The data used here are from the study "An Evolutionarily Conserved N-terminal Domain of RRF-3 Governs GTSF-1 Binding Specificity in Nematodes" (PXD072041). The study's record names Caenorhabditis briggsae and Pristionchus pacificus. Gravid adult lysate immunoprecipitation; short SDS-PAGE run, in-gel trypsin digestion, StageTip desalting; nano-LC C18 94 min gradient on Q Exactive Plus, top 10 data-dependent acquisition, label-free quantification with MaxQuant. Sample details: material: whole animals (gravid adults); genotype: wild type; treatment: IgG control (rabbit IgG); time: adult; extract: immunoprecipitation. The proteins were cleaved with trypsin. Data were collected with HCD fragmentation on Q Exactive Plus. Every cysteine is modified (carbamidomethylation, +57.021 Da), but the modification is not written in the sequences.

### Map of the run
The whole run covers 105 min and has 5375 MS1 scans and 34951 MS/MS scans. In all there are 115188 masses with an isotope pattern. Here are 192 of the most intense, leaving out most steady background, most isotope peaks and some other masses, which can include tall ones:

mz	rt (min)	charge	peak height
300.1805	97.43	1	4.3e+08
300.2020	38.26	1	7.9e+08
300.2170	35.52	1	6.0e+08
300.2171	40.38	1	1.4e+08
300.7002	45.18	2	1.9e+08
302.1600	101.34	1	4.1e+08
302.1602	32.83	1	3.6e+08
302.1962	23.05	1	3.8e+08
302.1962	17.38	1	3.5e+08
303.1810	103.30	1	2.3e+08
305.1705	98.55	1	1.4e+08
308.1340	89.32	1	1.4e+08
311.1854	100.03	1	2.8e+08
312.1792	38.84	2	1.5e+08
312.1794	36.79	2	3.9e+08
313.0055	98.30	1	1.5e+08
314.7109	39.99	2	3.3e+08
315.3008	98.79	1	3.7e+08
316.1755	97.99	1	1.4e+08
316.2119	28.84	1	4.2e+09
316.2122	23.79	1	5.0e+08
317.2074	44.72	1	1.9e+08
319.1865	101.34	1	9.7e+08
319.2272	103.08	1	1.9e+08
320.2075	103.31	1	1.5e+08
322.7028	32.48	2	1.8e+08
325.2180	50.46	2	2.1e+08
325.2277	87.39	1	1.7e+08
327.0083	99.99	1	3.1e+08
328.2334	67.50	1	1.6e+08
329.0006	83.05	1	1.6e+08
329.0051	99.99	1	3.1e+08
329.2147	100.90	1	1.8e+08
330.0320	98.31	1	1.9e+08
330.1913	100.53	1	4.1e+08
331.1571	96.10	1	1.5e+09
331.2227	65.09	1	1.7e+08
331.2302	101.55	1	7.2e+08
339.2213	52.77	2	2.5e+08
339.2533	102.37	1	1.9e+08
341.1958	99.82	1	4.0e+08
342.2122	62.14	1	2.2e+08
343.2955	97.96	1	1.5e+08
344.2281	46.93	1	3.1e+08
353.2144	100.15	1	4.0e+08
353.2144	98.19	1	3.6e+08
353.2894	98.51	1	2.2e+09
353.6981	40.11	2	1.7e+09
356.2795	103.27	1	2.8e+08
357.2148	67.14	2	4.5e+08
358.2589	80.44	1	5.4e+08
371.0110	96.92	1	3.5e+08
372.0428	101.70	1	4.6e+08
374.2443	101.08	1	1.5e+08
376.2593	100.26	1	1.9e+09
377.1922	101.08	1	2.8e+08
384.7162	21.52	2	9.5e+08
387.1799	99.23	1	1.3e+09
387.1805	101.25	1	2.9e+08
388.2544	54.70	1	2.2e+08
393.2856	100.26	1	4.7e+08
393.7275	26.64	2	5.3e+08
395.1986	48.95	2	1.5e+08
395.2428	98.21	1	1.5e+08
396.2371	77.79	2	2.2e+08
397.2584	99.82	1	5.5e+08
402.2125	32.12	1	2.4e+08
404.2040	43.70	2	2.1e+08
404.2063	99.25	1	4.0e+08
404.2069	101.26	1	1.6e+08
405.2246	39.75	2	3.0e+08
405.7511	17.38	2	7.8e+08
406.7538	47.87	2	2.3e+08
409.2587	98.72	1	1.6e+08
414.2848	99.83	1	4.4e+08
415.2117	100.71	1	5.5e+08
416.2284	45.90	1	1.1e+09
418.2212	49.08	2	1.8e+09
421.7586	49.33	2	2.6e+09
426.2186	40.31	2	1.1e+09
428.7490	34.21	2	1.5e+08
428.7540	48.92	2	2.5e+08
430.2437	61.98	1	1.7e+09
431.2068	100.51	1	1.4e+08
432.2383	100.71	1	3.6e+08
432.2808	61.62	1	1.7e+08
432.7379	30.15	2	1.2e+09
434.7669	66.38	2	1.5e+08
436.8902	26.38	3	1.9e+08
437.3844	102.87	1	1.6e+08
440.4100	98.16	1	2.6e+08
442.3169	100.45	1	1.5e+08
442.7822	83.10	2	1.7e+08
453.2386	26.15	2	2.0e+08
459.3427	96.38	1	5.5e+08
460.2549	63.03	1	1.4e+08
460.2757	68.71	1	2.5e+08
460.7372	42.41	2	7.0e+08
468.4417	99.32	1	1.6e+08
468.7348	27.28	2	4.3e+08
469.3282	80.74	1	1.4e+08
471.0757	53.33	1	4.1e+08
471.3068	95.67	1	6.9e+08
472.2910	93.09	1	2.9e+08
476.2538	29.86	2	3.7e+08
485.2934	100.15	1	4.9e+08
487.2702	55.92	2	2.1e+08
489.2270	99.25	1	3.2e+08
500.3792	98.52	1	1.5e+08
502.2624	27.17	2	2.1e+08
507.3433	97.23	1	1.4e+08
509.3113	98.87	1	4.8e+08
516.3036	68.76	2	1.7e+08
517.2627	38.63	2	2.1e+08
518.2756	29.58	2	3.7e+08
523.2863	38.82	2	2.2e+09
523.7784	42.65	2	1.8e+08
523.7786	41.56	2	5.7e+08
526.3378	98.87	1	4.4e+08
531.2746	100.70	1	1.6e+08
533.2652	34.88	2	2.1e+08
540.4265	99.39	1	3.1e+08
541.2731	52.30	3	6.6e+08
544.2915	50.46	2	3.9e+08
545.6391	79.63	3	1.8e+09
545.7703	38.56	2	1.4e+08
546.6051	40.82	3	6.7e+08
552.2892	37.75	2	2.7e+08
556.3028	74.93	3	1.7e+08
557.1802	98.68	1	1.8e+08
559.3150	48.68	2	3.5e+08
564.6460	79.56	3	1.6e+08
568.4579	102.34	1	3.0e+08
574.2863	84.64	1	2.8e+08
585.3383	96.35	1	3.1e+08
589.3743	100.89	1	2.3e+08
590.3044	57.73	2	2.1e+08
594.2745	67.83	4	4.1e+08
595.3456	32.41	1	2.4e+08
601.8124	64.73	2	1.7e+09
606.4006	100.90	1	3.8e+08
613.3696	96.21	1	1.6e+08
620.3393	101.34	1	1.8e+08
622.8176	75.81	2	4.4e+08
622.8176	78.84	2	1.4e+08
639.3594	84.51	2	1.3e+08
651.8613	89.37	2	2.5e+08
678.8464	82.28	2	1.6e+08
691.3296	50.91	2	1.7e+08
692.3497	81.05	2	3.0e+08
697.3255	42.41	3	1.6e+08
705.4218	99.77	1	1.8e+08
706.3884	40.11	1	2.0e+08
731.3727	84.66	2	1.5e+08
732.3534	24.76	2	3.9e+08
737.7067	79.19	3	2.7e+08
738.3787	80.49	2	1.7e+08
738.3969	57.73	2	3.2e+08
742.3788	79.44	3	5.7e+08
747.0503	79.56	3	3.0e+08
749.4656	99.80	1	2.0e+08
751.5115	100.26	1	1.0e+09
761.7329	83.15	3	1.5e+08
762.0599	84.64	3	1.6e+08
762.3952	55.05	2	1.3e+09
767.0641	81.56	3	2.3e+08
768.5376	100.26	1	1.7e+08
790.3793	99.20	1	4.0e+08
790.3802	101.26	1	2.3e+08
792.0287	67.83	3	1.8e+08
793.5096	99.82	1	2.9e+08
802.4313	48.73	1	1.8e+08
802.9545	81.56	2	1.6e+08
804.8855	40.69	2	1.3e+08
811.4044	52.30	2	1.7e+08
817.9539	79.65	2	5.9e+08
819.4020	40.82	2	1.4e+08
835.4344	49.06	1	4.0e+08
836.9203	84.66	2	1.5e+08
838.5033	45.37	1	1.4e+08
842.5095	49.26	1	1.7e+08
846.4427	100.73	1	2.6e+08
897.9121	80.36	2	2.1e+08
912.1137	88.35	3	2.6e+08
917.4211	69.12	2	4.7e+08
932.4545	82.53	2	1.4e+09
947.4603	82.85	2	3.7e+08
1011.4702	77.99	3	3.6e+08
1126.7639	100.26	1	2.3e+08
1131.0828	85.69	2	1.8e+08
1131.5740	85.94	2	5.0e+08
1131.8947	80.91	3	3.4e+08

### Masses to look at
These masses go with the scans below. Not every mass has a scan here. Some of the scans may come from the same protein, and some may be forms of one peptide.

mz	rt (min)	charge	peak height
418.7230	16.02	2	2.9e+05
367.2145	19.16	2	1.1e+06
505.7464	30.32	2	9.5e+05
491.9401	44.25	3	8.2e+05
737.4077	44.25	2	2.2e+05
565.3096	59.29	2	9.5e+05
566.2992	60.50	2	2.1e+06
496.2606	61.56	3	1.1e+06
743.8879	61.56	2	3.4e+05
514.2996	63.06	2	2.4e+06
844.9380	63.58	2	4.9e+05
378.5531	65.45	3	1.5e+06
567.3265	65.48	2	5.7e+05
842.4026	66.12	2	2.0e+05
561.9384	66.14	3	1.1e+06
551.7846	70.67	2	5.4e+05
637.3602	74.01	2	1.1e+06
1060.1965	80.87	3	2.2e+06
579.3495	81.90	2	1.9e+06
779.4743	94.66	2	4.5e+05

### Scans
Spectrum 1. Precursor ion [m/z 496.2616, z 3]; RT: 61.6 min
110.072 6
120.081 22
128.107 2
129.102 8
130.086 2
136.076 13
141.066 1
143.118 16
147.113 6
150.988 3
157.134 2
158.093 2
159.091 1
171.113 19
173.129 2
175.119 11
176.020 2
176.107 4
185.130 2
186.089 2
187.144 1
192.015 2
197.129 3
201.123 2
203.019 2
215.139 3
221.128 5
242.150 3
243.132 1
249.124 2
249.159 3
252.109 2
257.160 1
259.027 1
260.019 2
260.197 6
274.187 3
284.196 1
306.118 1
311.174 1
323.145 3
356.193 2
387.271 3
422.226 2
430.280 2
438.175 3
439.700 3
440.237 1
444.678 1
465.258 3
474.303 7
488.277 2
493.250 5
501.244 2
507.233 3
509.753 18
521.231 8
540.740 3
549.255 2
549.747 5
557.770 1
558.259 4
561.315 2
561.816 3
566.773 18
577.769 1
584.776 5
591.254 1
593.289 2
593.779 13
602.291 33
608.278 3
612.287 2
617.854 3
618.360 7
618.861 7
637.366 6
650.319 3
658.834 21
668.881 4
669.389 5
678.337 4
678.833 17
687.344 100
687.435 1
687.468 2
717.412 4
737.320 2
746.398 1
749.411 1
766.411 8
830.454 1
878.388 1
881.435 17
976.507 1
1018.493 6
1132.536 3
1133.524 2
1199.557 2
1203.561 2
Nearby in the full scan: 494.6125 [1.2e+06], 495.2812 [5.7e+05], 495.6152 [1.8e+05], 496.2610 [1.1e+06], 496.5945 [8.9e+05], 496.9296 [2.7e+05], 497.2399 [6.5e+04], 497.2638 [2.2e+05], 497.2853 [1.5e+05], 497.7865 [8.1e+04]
Ranked matches:
1. IGIANHDEYSLVR (confidence 99%)
Marked peaks:
m/z 175.119: y1 +R
m/z 274.187: y2 +V
m/z 387.271: y3 +L
m/z 474.303: y4 +S
m/z 637.366: y5 +Y
m/z 766.411: y6 +E
m/z 881.435: y7 +D
m/z 1018.493: y8 +H
m/z 509.753: y8^2+
m/z 1132.536: y9 +N
m/z 566.773: y9^2+
m/z 602.291: y10^2+ +A
m/z 658.834: y11^2+ +I
m/z 687.344: y12^2+ +G
m/z 171.113: b2 +IG
m/z 284.196: b3 +I
m/z 507.233: b9^2+
m/z 158.093: y1-17
m/z 257.160: y2-17
m/z 557.770: y9-18^2+
m/z 558.259: y9-17^2+
m/z 593.289: y10-18^2+
m/z 593.779: y10-17^2+
m/z 650.319: y11-17^2+
m/z 678.337: y12-18^2+
m/z 678.833: y12-17^2+
m/z 143.118: a2
m/z 157.134: internal IA-28
m/z 173.129: internal SL-28
m/z 185.130: internal IA
m/z 186.089: internal AN
m/z 201.123: internal SL
m/z 242.150: internal GIA
m/z 252.109: internal NH
m/z 323.145: internal ANH
m/z 356.193: internal GIAN
m/z 438.175: internal ANHD
m/z 110.072: H immonium
m/z 136.076: Y immonium

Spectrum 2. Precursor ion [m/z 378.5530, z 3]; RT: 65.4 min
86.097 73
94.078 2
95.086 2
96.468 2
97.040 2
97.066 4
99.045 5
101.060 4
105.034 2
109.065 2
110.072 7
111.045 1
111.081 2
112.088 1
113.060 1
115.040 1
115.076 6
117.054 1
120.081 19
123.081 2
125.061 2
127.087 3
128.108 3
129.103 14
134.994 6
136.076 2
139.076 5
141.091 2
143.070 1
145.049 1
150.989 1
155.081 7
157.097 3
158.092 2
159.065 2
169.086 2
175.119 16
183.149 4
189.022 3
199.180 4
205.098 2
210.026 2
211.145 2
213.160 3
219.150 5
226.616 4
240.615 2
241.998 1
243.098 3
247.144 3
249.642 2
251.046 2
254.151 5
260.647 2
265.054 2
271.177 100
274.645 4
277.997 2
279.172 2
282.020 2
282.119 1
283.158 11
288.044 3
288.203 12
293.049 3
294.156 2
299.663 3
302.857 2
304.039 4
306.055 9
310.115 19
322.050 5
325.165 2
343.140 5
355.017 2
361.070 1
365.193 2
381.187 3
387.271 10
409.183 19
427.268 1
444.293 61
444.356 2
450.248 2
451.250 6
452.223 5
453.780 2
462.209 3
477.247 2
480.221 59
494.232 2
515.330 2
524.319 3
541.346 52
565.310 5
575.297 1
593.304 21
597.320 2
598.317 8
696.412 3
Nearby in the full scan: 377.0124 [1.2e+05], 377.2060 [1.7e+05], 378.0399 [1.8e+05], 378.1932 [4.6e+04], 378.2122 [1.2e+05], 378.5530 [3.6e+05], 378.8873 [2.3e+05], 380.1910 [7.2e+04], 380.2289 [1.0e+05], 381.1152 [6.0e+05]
Ranked matches:
1. DGHVALPGVLR (confidence 99%)
Marked peaks:
m/z 175.119: y1 +R
m/z 288.203: y2 +L
m/z 387.271: y3 +V
m/z 444.293: y4 +G
m/z 541.346: y5 +P
m/z 271.177: y5^2+
m/z 310.115: b3 +DGH
m/z 409.183: b4 +V
m/z 205.098: b4^2+
m/z 480.221: b5 +A
m/z 240.615: b5^2+
m/z 593.304: b6 +L
m/z 158.092: y1-17
m/z 427.268: y4-17
m/z 524.319: y5-17
m/z 462.209: b5-18
m/z 575.297: b6-18
m/z 282.119: a3
m/z 381.187: a4
m/z 452.223: a5
m/z 565.310: a6
m/z 127.087: internal PG-28
m/z 129.103: internal GV-28
m/z 155.081: internal PG
m/z 157.097: internal GV
m/z 183.149: internal LP-28
m/z 211.145: internal LP
m/z 213.160: internal VL
m/z 254.151: internal PGV
m/z 294.156: internal GHV
m/z 365.193: internal GHVA
m/z 86.097: L/I immonium
m/z 110.072: H immonium
m/z 112.088: R-17 immonium

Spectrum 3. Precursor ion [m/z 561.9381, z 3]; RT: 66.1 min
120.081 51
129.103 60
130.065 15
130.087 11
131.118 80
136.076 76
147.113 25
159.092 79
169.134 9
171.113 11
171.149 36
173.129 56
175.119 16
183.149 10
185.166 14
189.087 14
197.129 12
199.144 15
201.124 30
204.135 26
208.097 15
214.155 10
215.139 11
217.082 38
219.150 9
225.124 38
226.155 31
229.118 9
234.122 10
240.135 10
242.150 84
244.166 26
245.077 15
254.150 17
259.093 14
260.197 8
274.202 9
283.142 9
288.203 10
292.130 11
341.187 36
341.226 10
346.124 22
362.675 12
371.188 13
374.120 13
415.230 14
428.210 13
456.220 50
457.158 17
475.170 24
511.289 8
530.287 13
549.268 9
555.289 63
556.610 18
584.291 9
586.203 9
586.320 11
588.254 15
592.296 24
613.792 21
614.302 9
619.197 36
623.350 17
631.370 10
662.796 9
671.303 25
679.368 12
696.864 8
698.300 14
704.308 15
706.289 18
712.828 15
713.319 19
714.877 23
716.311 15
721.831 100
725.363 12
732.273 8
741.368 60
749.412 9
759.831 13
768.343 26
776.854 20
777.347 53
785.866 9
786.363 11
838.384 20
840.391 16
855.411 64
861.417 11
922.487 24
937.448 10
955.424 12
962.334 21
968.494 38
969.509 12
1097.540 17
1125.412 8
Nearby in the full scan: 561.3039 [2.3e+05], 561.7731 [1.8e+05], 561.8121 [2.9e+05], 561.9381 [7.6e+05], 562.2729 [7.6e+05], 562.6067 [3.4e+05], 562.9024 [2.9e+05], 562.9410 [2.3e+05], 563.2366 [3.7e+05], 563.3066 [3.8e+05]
Ranked matches:
1. LQTDEELNWVDHGK (confidence 99%)
Marked peaks:
m/z 147.113: y1 +K
m/z 204.135: y2 +G
m/z 456.220: y4 +DH
m/z 555.289: y5 +V
m/z 741.368: y6 +W
m/z 371.188: y6^2+
m/z 855.411: y7 +N
m/z 428.210: y7^2+
m/z 968.494: y8 +L
m/z 1097.540: y9 +E
m/z 549.268: y9^2+
m/z 613.792: y10^2+ +E
m/z 671.303: y11^2+ +D
m/z 721.831: y12^2+ +T
m/z 785.866: y13^2+ +Q
m/z 242.150: b2 +LQ
m/z 716.311: b6
m/z 129.103: y1-18
m/z 130.087: y1-17
m/z 362.675: y6-17^2+
m/z 838.384: y7-17
m/z 662.796: y11-17^2+
m/z 712.828: y12-18^2+
m/z 713.319: y12-17^2+
m/z 776.854: y13-18^2+
m/z 777.347: y13-17^2+
m/z 225.124: b2-17
m/z 698.300: b6-18
m/z 214.155: a2
m/z 189.087: internal TD-28
m/z 217.082: internal TD
m/z 245.077: internal DE
m/z 259.093: internal EE
m/z 346.124: internal TDE
m/z 374.120: internal DEE
m/z 475.170: internal TDEE
m/z 159.092: W immonium
m/z 786.363: y13^2+ M+1

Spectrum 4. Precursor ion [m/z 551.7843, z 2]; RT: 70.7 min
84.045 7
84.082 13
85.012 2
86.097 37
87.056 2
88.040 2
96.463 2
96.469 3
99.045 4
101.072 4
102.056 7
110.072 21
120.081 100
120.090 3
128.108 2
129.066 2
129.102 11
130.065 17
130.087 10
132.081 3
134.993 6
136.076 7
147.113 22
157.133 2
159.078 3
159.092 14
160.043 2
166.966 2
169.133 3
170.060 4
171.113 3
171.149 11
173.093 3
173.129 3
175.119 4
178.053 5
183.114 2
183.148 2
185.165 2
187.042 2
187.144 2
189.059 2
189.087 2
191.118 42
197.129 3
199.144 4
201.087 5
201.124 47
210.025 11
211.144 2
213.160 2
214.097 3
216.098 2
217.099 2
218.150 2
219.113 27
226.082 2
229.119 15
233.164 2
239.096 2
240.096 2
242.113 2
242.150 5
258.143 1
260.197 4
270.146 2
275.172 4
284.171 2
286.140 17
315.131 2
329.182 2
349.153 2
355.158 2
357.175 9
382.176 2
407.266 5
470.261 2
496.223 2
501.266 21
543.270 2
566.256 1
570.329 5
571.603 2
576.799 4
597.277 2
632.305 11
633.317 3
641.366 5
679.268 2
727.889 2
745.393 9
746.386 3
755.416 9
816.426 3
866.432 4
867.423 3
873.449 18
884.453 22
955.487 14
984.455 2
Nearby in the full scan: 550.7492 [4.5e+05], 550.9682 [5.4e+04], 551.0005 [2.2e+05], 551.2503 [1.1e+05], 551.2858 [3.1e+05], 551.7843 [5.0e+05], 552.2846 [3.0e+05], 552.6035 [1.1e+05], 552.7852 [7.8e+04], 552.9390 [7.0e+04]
Ranked matches:
1. DLGALMPEQK picked at isotope +1 (confidence 99%)
Marked peaks:
m/z 147.113: y1 +K
m/z 275.172: y2 +Q
m/z 501.266: y4 +PE
m/z 632.305: y5 +M
m/z 745.393: y6 +L
m/z 816.426: y7 +A
m/z 873.449: y8 +G
m/z 229.119: b2 +DL
m/z 286.140: b3 +G
m/z 357.175: b4 +A
m/z 470.261: b5 +L
m/z 129.102: y1-18
m/z 130.087: y1-17
m/z 88.040: a1
m/z 201.124: a2
m/z 258.143: a3
m/z 329.182: a4
m/z 242.150: internal LGA
m/z 355.158: internal PEQ
m/z 84.045: E-18 immonium
m/z 84.082: K-17 immonium
m/z 86.097: L/I immonium
m/z 101.072: Q immonium
m/z 102.056: E immonium

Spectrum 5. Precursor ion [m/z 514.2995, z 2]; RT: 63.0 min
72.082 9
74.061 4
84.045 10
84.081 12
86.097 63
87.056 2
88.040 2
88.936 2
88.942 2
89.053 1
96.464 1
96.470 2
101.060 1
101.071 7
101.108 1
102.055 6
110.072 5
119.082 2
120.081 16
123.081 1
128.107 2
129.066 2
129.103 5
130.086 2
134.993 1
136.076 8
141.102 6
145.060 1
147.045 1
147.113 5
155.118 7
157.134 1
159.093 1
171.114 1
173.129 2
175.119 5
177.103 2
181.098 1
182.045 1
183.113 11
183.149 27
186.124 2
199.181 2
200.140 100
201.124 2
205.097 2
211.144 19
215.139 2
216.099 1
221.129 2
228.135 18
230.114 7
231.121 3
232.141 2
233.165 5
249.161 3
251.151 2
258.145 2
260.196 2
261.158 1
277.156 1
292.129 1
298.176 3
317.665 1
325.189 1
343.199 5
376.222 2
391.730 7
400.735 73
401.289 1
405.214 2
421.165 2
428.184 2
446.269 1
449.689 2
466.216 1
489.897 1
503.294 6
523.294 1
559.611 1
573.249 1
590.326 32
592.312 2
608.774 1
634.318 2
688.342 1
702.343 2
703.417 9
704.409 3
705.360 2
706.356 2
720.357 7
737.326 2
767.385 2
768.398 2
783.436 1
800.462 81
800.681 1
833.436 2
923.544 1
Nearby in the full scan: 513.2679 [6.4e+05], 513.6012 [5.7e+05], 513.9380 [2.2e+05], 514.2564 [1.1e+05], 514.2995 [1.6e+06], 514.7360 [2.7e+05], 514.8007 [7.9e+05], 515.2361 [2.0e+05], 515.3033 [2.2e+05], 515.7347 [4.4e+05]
Ranked matches:
1. NIPLSGTLGR (confidence 99%)
Marked peaks:
m/z 175.119: y1 +R
m/z 232.141: y2 +G
m/z 446.269: y4 +TL
m/z 503.294: y5 +G
m/z 590.326: y6 +S
m/z 703.417: y7 +L
m/z 800.462: y8 +P
m/z 400.735: y8^2+
m/z 228.135: b2 +NI
m/z 325.189: b3 +P
m/z 783.436: y8-17
m/z 391.730: y8-18^2+
m/z 87.056: a1
m/z 200.140: a2
m/z 145.060: internal SG
m/z 171.114: internal LG
m/z 173.129: internal LS-28
m/z 183.113: internal LS-18
m/z 183.149: internal IP-28
m/z 201.124: internal LS
m/z 211.144: internal IP
m/z 215.139: internal TL
m/z 258.145: internal LSG
m/z 298.176: internal PLS
m/z 74.061: T immonium
m/z 86.097: L/I immonium

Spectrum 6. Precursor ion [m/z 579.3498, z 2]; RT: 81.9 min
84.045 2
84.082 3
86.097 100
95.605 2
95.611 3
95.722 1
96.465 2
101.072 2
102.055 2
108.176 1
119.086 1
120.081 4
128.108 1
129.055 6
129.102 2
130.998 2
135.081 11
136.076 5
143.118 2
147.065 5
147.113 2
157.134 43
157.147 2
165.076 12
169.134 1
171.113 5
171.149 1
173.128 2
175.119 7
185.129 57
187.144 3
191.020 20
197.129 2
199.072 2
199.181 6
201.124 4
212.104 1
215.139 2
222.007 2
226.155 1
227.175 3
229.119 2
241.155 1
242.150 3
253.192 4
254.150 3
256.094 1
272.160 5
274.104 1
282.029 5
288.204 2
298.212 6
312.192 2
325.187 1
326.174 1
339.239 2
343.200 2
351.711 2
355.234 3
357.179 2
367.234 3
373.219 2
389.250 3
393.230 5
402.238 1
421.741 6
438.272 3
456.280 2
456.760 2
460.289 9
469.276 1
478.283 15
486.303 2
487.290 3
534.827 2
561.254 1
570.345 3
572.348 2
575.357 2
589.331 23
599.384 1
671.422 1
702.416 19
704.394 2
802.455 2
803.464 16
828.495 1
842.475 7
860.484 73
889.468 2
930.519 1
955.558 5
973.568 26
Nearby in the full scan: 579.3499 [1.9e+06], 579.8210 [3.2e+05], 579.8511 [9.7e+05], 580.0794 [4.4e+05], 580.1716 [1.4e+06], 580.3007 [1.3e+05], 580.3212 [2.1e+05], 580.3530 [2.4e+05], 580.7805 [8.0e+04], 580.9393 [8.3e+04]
Ranked matches:
1. ALIGTIEATIR (confidence 99%)
Marked peaks:
m/z 175.119: y1 +R
m/z 288.204: y2 +I
m/z 389.250: y3 +T
m/z 460.289: y4 +A
m/z 589.331: y5 +E
m/z 702.416: y6 +I
m/z 351.711: y6^2+
m/z 803.464: y7 +T
m/z 402.238: y7^2+
m/z 860.484: y8 +G
m/z 973.568: y9 +I
m/z 487.290: y9^2+
m/z 185.129: b2 +AL
m/z 298.212: b3 +I
m/z 355.234: b4 +G
m/z 456.280: b5 +T
m/z 343.200: y6-17^2+
m/z 393.230: y7-18^2+
m/z 842.475: y8-18
m/z 421.741: y8-18^2+
m/z 955.558: y9-18
m/z 478.283: y9-18^2+
m/z 534.827: y10-18^2+
m/z 438.272: b5-18
m/z 157.134: a2
m/z 570.345: precursor-18^2+
m/z 143.118: internal IG-28
m/z 171.113: internal IG
m/z 187.144: internal TI-28
m/z 197.129: internal TI-18
m/z 199.181: internal LI-28
m/z 215.139: internal TI
m/z 227.175: internal LI
m/z 254.150: internal IGT-18
m/z 272.160: internal IGT
m/z 84.045: E-18 immonium
m/z 86.097: L/I immonium
m/z 102.055: E immonium

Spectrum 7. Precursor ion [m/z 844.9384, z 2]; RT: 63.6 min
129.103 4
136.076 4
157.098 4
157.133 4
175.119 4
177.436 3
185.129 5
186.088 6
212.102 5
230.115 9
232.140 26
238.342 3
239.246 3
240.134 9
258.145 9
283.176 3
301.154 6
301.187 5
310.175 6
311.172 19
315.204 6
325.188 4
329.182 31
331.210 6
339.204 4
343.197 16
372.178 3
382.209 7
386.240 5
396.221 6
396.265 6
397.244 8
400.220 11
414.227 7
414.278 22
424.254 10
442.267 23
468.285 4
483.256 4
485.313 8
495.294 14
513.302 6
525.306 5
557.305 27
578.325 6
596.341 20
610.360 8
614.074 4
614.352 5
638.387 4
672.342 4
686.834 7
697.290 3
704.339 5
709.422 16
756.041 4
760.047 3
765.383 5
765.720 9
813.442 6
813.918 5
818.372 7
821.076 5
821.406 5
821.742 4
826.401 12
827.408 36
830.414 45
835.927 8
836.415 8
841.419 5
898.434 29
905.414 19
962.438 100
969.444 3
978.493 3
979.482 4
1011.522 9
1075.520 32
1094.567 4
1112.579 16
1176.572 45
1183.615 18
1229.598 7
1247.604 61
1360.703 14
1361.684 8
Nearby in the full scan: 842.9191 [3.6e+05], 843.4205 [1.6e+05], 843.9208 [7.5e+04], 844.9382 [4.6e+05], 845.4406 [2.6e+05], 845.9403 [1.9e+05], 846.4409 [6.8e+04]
Ranked matches:
1. VGTAIATIGSNM(ox)PEVGR (confidence 99%)
Marked peaks:
m/z 175.119: y1 +R
m/z 232.140: y2 +G
m/z 331.210: y3 +V
m/z 557.305: y5 +PE
m/z 704.339: y6 +M(ox)
m/z 905.414: y8 +SN
m/z 962.438: y9 +G
m/z 1075.520: y10 +I
m/z 1176.572: y11 +T
m/z 1247.604: y12 +A
m/z 1360.703: y13 +I
m/z 157.098: b2 +VG
m/z 258.145: b3 +T
m/z 329.182: b4 +A
m/z 442.267: b5 +I
m/z 513.302: b6 +A
m/z 614.352: b7 +T
m/z 841.419: y8-64
m/z 898.434: y9-64
m/z 1011.522: y10-64
m/z 1183.615: y12-64
m/z 672.342: y13-17^2+
m/z 240.134: b3-18
m/z 311.172: b4-18
m/z 424.254: b5-18
m/z 495.294: b6-18
m/z 596.341: b7-18
m/z 709.422: b8-18
m/z 129.103: a2
m/z 301.187: a4
m/z 835.927: precursor-18^2+
m/z 836.415: precursor-17^2+
m/z 157.133: internal AI-28
m/z 185.129: internal AI
m/z 212.102: internal GTA-18
m/z 230.115: internal GTA
m/z 343.197: internal GTAI

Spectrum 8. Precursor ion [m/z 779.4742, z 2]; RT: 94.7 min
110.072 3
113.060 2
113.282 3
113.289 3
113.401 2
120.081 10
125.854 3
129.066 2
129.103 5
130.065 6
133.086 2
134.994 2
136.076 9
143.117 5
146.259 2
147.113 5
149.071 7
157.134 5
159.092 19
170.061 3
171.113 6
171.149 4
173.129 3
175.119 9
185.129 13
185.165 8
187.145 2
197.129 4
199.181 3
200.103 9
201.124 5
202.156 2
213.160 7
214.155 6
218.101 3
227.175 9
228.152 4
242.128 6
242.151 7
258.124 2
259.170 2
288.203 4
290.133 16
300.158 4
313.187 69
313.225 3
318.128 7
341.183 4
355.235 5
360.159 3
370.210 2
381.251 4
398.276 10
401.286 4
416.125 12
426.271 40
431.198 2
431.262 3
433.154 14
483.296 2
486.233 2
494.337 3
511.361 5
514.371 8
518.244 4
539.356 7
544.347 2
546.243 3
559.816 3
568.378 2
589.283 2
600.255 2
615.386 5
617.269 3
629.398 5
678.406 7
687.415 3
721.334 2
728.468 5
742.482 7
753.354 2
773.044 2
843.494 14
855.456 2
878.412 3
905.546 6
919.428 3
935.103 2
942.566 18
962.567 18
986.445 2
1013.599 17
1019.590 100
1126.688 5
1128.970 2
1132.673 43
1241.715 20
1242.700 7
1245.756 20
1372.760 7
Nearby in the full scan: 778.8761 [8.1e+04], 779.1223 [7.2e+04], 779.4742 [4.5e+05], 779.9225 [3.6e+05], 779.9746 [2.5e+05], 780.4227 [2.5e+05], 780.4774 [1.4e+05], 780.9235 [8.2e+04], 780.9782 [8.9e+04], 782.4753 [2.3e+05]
Ranked matches:
1. IAQLIGGYIDIILR (confidence 99%)
Marked peaks:
m/z 175.119: y1 +R
m/z 288.203: y2 +L
m/z 401.286: y3 +I
m/z 514.371: y4 +I
m/z 629.398: y5 +D
m/z 742.482: y6 +I
m/z 905.546: y7 +Y
m/z 962.567: y8 +G
m/z 1019.590: y9 +G
m/z 1132.673: y10 +I
m/z 1245.756: y11 +L
m/z 687.415: y12^2+ +Q
m/z 185.129: b2 +IA
m/z 313.187: b3 +Q
m/z 426.271: b4 +L
m/z 539.356: b5 +I
m/z 678.406: y12-18^2+
m/z 157.134: a2
m/z 398.276: a4
m/z 511.361: a5
m/z 143.117: internal IG-28
m/z 171.113: internal IG
m/z 199.181: internal LI-28
m/z 200.103: internal AQ
m/z 214.155: internal QL-28
m/z 227.175: internal LI
m/z 242.151: internal QL
m/z 355.235: internal QLI
m/z 136.076: Y immonium

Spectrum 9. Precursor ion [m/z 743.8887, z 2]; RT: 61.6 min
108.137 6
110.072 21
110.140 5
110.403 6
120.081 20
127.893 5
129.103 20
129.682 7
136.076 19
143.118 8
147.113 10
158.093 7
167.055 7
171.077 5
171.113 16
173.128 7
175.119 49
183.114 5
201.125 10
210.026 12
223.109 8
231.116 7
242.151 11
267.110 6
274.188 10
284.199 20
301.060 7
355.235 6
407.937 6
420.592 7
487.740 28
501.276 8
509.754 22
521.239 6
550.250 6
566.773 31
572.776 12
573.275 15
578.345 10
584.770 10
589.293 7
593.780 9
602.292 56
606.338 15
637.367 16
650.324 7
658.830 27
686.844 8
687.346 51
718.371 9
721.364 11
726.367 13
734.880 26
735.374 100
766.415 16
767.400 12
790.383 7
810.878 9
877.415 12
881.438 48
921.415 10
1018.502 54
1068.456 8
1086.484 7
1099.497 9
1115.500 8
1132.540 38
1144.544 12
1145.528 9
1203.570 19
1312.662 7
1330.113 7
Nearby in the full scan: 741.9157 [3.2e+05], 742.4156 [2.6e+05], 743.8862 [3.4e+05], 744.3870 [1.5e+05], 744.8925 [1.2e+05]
The same neutral mass as scan 1, at another charge and at about the same time. Recurring here: that scan's y7, y8, y8^2+, y9, y9^2+, y10^2+, y11^2+ and y12^2+.
Ranked matches:
1. IGIANHDEYSLVR (confidence 99%)
Marked peaks:
m/z 175.119: y1 +R
m/z 274.188: y2 +V
m/z 637.367: y5 +YSL
m/z 766.415: y6 +E
m/z 881.438: y7 +D
m/z 1018.502: y8 +H
m/z 509.754: y8^2+
m/z 1132.540: y9 +N
m/z 566.773: y9^2+
m/z 1203.570: y10 +A
m/z 602.292: y10^2+
m/z 658.830: y11^2+ +I
m/z 687.346: y12^2+ +G
m/z 171.113: b2 +IG
m/z 284.199: b3 +I
m/z 355.235: b4 +A
m/z 606.338: b6 +NH
m/z 721.364: b7 +D
m/z 1312.662: b12
m/z 158.093: y1-17
m/z 593.780: y10-17^2+
m/z 650.324: y11-17^2+
m/z 143.118: a2
m/z 578.345: a6
m/z 734.880: precursor-18^2+
m/z 735.374: precursor-17^2+
m/z 173.128: internal SL-28
m/z 183.114: internal SL-18
m/z 201.125: internal SL
m/z 242.151: internal GIA
m/z 110.072: H immonium
m/z 136.076: Y immonium

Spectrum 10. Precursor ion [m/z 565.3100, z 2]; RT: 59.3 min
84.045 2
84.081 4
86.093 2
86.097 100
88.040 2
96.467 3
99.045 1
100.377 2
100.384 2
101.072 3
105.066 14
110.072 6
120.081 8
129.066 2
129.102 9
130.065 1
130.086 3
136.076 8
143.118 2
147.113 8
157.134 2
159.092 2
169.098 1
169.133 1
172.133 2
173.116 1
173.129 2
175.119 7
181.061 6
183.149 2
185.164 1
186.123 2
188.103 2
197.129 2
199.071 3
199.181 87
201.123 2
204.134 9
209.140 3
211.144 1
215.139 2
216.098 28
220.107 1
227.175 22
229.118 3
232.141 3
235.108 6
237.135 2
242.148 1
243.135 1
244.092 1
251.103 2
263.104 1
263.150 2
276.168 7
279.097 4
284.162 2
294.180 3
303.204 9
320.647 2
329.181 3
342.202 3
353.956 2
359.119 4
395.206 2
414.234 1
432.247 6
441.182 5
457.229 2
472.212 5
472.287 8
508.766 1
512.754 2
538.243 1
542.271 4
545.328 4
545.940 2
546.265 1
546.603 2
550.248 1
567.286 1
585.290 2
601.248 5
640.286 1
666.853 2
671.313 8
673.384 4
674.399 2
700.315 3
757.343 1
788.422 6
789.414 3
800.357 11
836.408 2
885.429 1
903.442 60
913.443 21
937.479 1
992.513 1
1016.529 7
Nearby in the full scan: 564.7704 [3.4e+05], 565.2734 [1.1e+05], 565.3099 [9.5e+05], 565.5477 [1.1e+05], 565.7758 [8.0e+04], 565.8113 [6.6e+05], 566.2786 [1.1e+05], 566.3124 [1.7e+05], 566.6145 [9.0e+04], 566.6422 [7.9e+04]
Ranked matches:
1. LIDDQIEVGK (confidence 99%)
Marked peaks:
m/z 147.113: y1 +K
m/z 204.134: y2 +G
m/z 303.204: y3 +V
m/z 432.247: y4 +E
m/z 545.328: y5 +I
m/z 673.384: y6 +Q
m/z 788.422: y7 +D
m/z 903.442: y8 +D
m/z 1016.529: y9 +I
m/z 508.766: y9^2+
m/z 227.175: b2 +LI
m/z 342.202: b3 +D
m/z 457.229: b4 +D
m/z 585.290: b5 +Q
m/z 129.102: y1-18
m/z 130.086: y1-17
m/z 186.123: y2-18
m/z 414.234: y4-18
m/z 885.429: y8-18
m/z 199.181: a2
m/z 201.123: internal ID-28
m/z 215.139: internal IE-28
m/z 216.098: internal DQ-28
m/z 229.118: internal ID
m/z 242.148: internal QI
m/z 243.135: internal IE
m/z 244.092: internal DQ
m/z 359.119: internal DDQ
m/z 84.045: E-18 immonium
m/z 84.081: K-17 immonium
m/z 86.097: L/I immonium
m/z 88.040: D immonium
m/z 101.072: Q immonium

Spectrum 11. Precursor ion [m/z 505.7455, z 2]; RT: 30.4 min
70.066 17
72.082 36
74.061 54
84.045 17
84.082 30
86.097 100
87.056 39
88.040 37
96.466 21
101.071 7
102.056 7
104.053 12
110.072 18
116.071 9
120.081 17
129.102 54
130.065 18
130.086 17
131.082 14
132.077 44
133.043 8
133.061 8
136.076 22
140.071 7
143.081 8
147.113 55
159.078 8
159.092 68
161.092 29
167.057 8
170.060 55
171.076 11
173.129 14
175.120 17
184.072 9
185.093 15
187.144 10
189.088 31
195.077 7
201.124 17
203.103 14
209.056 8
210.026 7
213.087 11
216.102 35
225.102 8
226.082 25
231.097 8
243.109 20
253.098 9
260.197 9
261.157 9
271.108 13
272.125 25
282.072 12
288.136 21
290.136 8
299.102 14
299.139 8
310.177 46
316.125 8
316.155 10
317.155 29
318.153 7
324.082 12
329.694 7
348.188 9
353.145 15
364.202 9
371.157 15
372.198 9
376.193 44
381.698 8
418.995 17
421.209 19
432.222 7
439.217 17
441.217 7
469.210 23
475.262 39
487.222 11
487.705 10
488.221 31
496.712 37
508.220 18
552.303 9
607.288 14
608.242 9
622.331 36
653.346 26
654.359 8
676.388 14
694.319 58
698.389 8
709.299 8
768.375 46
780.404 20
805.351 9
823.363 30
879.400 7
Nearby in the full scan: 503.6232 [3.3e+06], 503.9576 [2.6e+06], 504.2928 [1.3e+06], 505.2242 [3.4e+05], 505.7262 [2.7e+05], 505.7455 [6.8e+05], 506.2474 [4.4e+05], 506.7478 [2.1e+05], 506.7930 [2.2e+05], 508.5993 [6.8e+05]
Ranked matches:
1. NQDTIEYK (confidence 98%)
Marked peaks:
m/z 147.113: y1 +K
m/z 310.177: y2 +Y
m/z 439.217: y3 +E
m/z 552.303: y4 +I
m/z 653.346: y5 +T
m/z 768.375: y6 +D
m/z 243.109: b2 +NQ
m/z 129.102: y1-18
m/z 130.086: y1-17
m/z 421.209: y3-18
m/z 879.400: y7-17
m/z 225.102: b2-18
m/z 226.082: b2-17
m/z 87.056: a1
m/z 74.061: T immonium
m/z 84.045: E-18 immonium
m/z 84.082: K-17 immonium
m/z 86.097: L/I immonium
m/z 88.040: D immonium
m/z 101.071: Q immonium
m/z 102.056: E immonium
m/z 136.076: Y immonium

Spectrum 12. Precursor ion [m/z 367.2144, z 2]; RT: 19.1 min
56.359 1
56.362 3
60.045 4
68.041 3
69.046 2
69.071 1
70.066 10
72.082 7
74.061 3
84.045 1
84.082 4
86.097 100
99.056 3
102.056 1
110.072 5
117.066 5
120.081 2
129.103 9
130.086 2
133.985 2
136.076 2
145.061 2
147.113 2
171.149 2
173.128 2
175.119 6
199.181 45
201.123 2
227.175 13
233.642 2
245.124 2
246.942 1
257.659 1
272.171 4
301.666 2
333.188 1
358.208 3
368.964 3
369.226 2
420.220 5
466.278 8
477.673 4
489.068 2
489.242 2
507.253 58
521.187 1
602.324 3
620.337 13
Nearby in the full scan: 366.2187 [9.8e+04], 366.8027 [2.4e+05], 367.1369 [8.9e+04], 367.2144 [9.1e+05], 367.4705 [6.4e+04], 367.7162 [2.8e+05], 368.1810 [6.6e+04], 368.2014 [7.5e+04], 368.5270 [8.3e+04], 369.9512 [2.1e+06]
Ranked matches:
1. ILSSASR (confidence 90%)
Marked peaks:
m/z 175.119: y1 +R
m/z 333.188: y3 +AS
m/z 420.220: y4 +S
m/z 507.253: y5 +S
m/z 620.337: y6 +L
m/z 227.175: b2 +IL
m/z 245.124: y2-17
m/z 489.242: y5-18
m/z 602.324: y6-18
m/z 301.666: y6-18^2+
m/z 199.181: a2
m/z 358.208: precursor-18^2+
m/z 173.128: internal LS-28
m/z 201.123: internal LS
m/z 60.045: S immonium
m/z 86.097: L/I immonium

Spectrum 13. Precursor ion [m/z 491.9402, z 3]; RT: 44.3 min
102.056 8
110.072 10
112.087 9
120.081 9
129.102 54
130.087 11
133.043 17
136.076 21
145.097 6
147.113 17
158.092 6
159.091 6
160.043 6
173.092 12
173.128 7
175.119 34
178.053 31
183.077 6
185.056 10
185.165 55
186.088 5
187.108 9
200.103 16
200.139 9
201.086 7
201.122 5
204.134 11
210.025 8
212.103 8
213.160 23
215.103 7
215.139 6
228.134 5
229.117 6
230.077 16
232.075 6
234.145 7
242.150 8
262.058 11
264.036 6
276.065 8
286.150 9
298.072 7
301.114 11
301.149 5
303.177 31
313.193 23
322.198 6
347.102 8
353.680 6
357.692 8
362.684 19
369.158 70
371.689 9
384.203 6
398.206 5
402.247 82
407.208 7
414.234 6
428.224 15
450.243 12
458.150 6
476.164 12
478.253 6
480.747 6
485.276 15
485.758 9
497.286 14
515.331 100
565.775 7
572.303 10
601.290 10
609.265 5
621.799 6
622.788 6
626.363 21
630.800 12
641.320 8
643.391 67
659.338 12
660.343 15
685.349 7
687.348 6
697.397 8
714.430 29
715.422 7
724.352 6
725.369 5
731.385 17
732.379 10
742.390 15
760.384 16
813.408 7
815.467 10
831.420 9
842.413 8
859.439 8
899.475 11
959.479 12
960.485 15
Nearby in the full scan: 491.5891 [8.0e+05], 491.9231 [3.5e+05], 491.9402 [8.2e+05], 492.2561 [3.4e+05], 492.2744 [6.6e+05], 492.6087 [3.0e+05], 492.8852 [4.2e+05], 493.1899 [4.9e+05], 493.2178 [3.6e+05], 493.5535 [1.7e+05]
Ranked matches:
1. AKDVASSTAQLVQR (confidence 98%)
Marked peaks:
m/z 175.119: y1 +R
m/z 303.177: y2 +Q
m/z 402.247: y3 +V
m/z 515.331: y4 +L
m/z 643.391: y5 +Q
m/z 322.198: y5^2+
m/z 714.430: y6 +A
m/z 815.467: y7 +T
m/z 200.139: b2 +AK
m/z 414.234: b4 +DV
m/z 485.276: b5 +A
m/z 572.303: b6 +S
m/z 659.338: b7 +S
m/z 760.384: b8 +T
m/z 831.420: b9 +A
m/z 959.479: b10 +Q
m/z 158.092: y1-17
m/z 286.150: y2-17
m/z 626.363: y5-17
m/z 697.397: y6-17
m/z 641.320: b7-18
m/z 371.689: b8-18^2+
m/z 813.408: b9-18
m/z 407.208: b9-18^2+
m/z 301.149: internal TAQ
m/z 112.087: R-17 immonium
Probably co-isolated: VLDNATQAYGHVGK [z=3] - y1 147.113, y2 204.134, b2 213.160, y5 497.286, y6 660.343, y7 731.385, y8 859.439, y9 960.485

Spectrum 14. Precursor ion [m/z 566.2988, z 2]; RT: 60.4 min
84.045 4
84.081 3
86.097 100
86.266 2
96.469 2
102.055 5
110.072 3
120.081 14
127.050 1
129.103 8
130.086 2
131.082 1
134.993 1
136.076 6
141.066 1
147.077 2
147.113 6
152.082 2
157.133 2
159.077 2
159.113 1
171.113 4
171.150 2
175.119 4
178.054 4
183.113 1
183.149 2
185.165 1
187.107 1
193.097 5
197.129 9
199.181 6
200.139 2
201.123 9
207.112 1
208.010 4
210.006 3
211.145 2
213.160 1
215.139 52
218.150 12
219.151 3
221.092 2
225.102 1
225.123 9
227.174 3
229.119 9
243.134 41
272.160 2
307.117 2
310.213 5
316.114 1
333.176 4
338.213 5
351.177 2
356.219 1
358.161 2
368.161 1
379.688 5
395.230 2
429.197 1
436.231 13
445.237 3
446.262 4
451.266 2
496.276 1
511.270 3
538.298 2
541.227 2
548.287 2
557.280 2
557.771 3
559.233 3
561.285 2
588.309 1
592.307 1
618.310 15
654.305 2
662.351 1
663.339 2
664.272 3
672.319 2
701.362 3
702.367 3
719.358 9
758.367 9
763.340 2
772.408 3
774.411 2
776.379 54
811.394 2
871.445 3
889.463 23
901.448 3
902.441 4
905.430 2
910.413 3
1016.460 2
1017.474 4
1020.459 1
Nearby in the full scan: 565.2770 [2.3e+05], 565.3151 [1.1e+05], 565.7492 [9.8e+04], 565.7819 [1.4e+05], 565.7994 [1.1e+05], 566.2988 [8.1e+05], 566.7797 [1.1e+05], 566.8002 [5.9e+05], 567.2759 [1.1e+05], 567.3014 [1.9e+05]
Ranked matches:
1. ELIGTGDLDAK (confidence 99%)
Marked peaks:
m/z 147.113: y1 +K
m/z 218.150: y2 +A
m/z 333.176: y3 +D
m/z 446.262: y4 +L
m/z 561.285: y5 +D
m/z 618.310: y6 +G
m/z 719.358: y7 +T
m/z 776.379: y8 +G
m/z 889.463: y9 +I
m/z 445.237: y9^2+
m/z 243.134: b2 +EL
m/z 356.219: b3 +I
m/z 129.103: y1-18
m/z 130.086: y1-17
m/z 200.139: y2-18
m/z 201.123: y2-17
m/z 351.177: y7-18^2+
m/z 758.367: y8-18
m/z 379.688: y8-18^2+
m/z 871.445: y9-18
m/z 436.231: y9-18^2+
m/z 225.123: b2-18
m/z 395.230: b4-18
m/z 496.276: b5-18
m/z 102.055: a1
m/z 215.139: a2
m/z 131.082: internal GT-28
m/z 141.066: internal GT-18
m/z 159.077: internal GT
m/z 171.113: internal IG
m/z 199.181: internal LI-28
m/z 227.174: internal LI
m/z 229.119: internal DL
m/z 272.160: internal IGT
m/z 84.045: E-18 immonium
m/z 84.081: K-17 immonium
m/z 86.097: L/I immonium

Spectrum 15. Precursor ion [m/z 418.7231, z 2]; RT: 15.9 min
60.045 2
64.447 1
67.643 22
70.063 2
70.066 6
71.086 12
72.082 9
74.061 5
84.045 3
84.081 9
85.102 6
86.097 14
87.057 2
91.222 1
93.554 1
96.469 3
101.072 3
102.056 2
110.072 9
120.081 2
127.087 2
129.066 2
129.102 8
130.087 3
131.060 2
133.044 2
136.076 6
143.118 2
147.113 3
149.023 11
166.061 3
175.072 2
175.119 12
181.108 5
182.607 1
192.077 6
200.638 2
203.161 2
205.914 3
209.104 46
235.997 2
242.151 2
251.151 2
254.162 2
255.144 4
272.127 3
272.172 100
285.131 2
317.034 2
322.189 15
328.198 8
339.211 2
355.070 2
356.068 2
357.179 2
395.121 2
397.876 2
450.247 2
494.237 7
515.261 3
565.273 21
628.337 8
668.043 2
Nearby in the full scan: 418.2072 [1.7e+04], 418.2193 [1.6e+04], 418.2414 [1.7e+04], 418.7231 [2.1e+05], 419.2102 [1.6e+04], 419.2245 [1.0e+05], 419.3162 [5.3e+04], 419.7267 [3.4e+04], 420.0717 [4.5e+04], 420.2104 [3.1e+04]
Ranked matches:
1. AHIQDPR (confidence 90%)
Marked peaks:
m/z 175.119: y1 +R
m/z 272.172: y2 +P
m/z 515.261: y4 +QD
m/z 628.337: y5 +I
m/z 209.104: b2 +AH
m/z 322.189: b3 +I
m/z 450.247: b4 +Q
m/z 565.273: b5 +D
m/z 254.162: y2-18
m/z 255.144: y2-17
m/z 181.108: a2
m/z 242.151: internal IQ
m/z 251.151: internal HI
m/z 357.179: internal IQD
m/z 494.237: internal HIQD
m/z 70.066: P immonium
m/z 84.045: Q-17 immonium
m/z 86.097: L/I immonium
m/z 101.072: Q immonium
m/z 110.072: H immonium

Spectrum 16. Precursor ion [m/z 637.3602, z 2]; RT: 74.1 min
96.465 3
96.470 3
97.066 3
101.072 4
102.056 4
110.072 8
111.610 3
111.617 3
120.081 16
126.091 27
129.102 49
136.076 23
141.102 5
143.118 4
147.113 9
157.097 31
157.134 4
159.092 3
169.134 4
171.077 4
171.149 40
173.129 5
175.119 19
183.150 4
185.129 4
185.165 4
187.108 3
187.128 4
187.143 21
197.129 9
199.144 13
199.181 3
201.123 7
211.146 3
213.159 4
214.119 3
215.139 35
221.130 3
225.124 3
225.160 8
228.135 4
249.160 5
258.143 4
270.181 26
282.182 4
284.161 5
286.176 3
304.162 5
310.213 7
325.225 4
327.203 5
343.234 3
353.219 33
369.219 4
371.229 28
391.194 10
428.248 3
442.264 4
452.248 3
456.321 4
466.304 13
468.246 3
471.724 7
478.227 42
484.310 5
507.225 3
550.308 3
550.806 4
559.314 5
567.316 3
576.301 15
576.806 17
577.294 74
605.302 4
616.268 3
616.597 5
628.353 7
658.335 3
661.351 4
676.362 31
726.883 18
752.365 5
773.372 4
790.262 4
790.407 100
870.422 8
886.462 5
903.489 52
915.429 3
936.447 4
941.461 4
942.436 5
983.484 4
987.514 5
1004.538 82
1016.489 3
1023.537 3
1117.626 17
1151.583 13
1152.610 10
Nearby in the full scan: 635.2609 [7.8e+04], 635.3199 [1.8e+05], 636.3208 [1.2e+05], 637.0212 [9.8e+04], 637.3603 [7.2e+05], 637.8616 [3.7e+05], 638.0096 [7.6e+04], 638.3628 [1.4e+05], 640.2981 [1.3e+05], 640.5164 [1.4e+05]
Ranked matches:
1. GVITLNVVSSER (confidence 99%)
Marked peaks:
m/z 175.119: y1 +R
m/z 304.162: y2 +E
m/z 391.194: y3 +S
m/z 478.227: y4 +S
m/z 577.294: y5 +V
m/z 676.362: y6 +V
m/z 790.407: y7 +N
m/z 903.489: y8 +L
m/z 452.248: y8^2+
m/z 1004.538: y9 +T
m/z 1117.626: y10 +I
m/z 559.314: y10^2+
m/z 157.097: b2 +GV
m/z 270.181: b3 +I
m/z 371.229: b4 +T
m/z 484.310: b5 +L
m/z 773.372: y7-17
m/z 886.462: y8-17
m/z 987.514: y9-17
m/z 550.308: y10-18^2+
m/z 550.806: y10-17^2+
m/z 353.219: b4-18
m/z 466.304: b5-18
m/z 129.102: a2
m/z 343.234: a4
m/z 456.321: a5
m/z 628.353: precursor-18^2+
m/z 171.149: internal VV-28
m/z 185.165: internal VI-28
m/z 187.108: internal VS
m/z 187.143: internal IT-28
m/z 197.129: internal IT-18
m/z 199.144: internal VV
m/z 213.159: internal VI
m/z 214.119: internal NV
m/z 215.139: internal IT
m/z 228.135: internal LN
m/z 286.176: internal VVS
m/z 327.203: internal LNV
m/z 428.248: internal TLNV
m/z 442.264: internal ITLN
m/z 102.056: E immonium

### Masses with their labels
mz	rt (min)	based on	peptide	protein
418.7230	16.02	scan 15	AHIQDPR	FERM domain containing protein (A0A2A6BVE8)
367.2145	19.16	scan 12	ILSSASR	FERM domain containing protein (A0A2A6BVE8)
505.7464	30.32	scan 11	NQDTIEYK	FERM domain containing protein (A0A2A6BVE8)
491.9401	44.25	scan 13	AKDVASSTAQLVQR	FERM domain containing protein (A0A2A6BVE8)
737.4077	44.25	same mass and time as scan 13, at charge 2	AKDVASSTAQLVQR	FERM domain containing protein (A0A2A6BVE8)
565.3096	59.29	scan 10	LIDDQIEVGK	FERM domain containing protein (A0A2A6BVE8)
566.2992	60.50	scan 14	ELIGTGDLDAK	FERM domain containing protein (A0A2A6BVE8)
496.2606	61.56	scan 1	IGIANHDEYSLVR	FERM domain containing protein (A0A2A6BVE8)
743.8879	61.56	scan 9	IGIANHDEYSLVR	FERM domain containing protein (A0A2A6BVE8)
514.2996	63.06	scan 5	NIPLSGTLGR	FERM domain containing protein (A0A2A6BVE8)
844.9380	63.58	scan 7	VGTAIATIGSNM(ox)PEVGR	FERM domain containing protein (A0A2A6BVE8)
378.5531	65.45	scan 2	DGHVALPGVLR	FERM domain containing protein (A0A2A6BVE8)
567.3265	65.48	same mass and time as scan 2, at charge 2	DGHVALPGVLR	FERM domain containing protein (A0A2A6BVE8)
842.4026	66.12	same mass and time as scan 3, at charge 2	LQTDEELNWVDHGK	FERM domain containing protein (A0A2A6BVE8)
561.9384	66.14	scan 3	LQTDEELNWVDHGK	FERM domain containing protein (A0A2A6BVE8)
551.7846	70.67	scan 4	DLGALMPEQK picked at isotope +1	FERM domain containing protein (A0A2A6BVE8)
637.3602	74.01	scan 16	GVITLNVVSSER	FERM domain containing protein (A0A2A6BVE8)
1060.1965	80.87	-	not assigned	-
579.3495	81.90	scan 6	ALIGTIEATIR	FERM domain containing protein (A0A2A6BVE8)
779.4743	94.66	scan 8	IAQLIGGYIDIILR	FERM domain containing protein (A0A2A6BVE8)

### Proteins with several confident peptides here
- Scans 1, 2, 3, 4, 5, 6, 7, 8, 9, 10, 11, 12, 13, 14, 15 and 16: 15 peptides of FERM domain containing protein (WBGene00099205, A0A2A6BVE8, Pristionchus pacificus). These scans cover residues 2-13, 76-83, 120-132, 163-172, 185-198, 308-318, 411-424, 468-478, 519-525, 531-541, 570-579, 610-626, 630-639, 672-678 and 708-721 of its 2776 residues.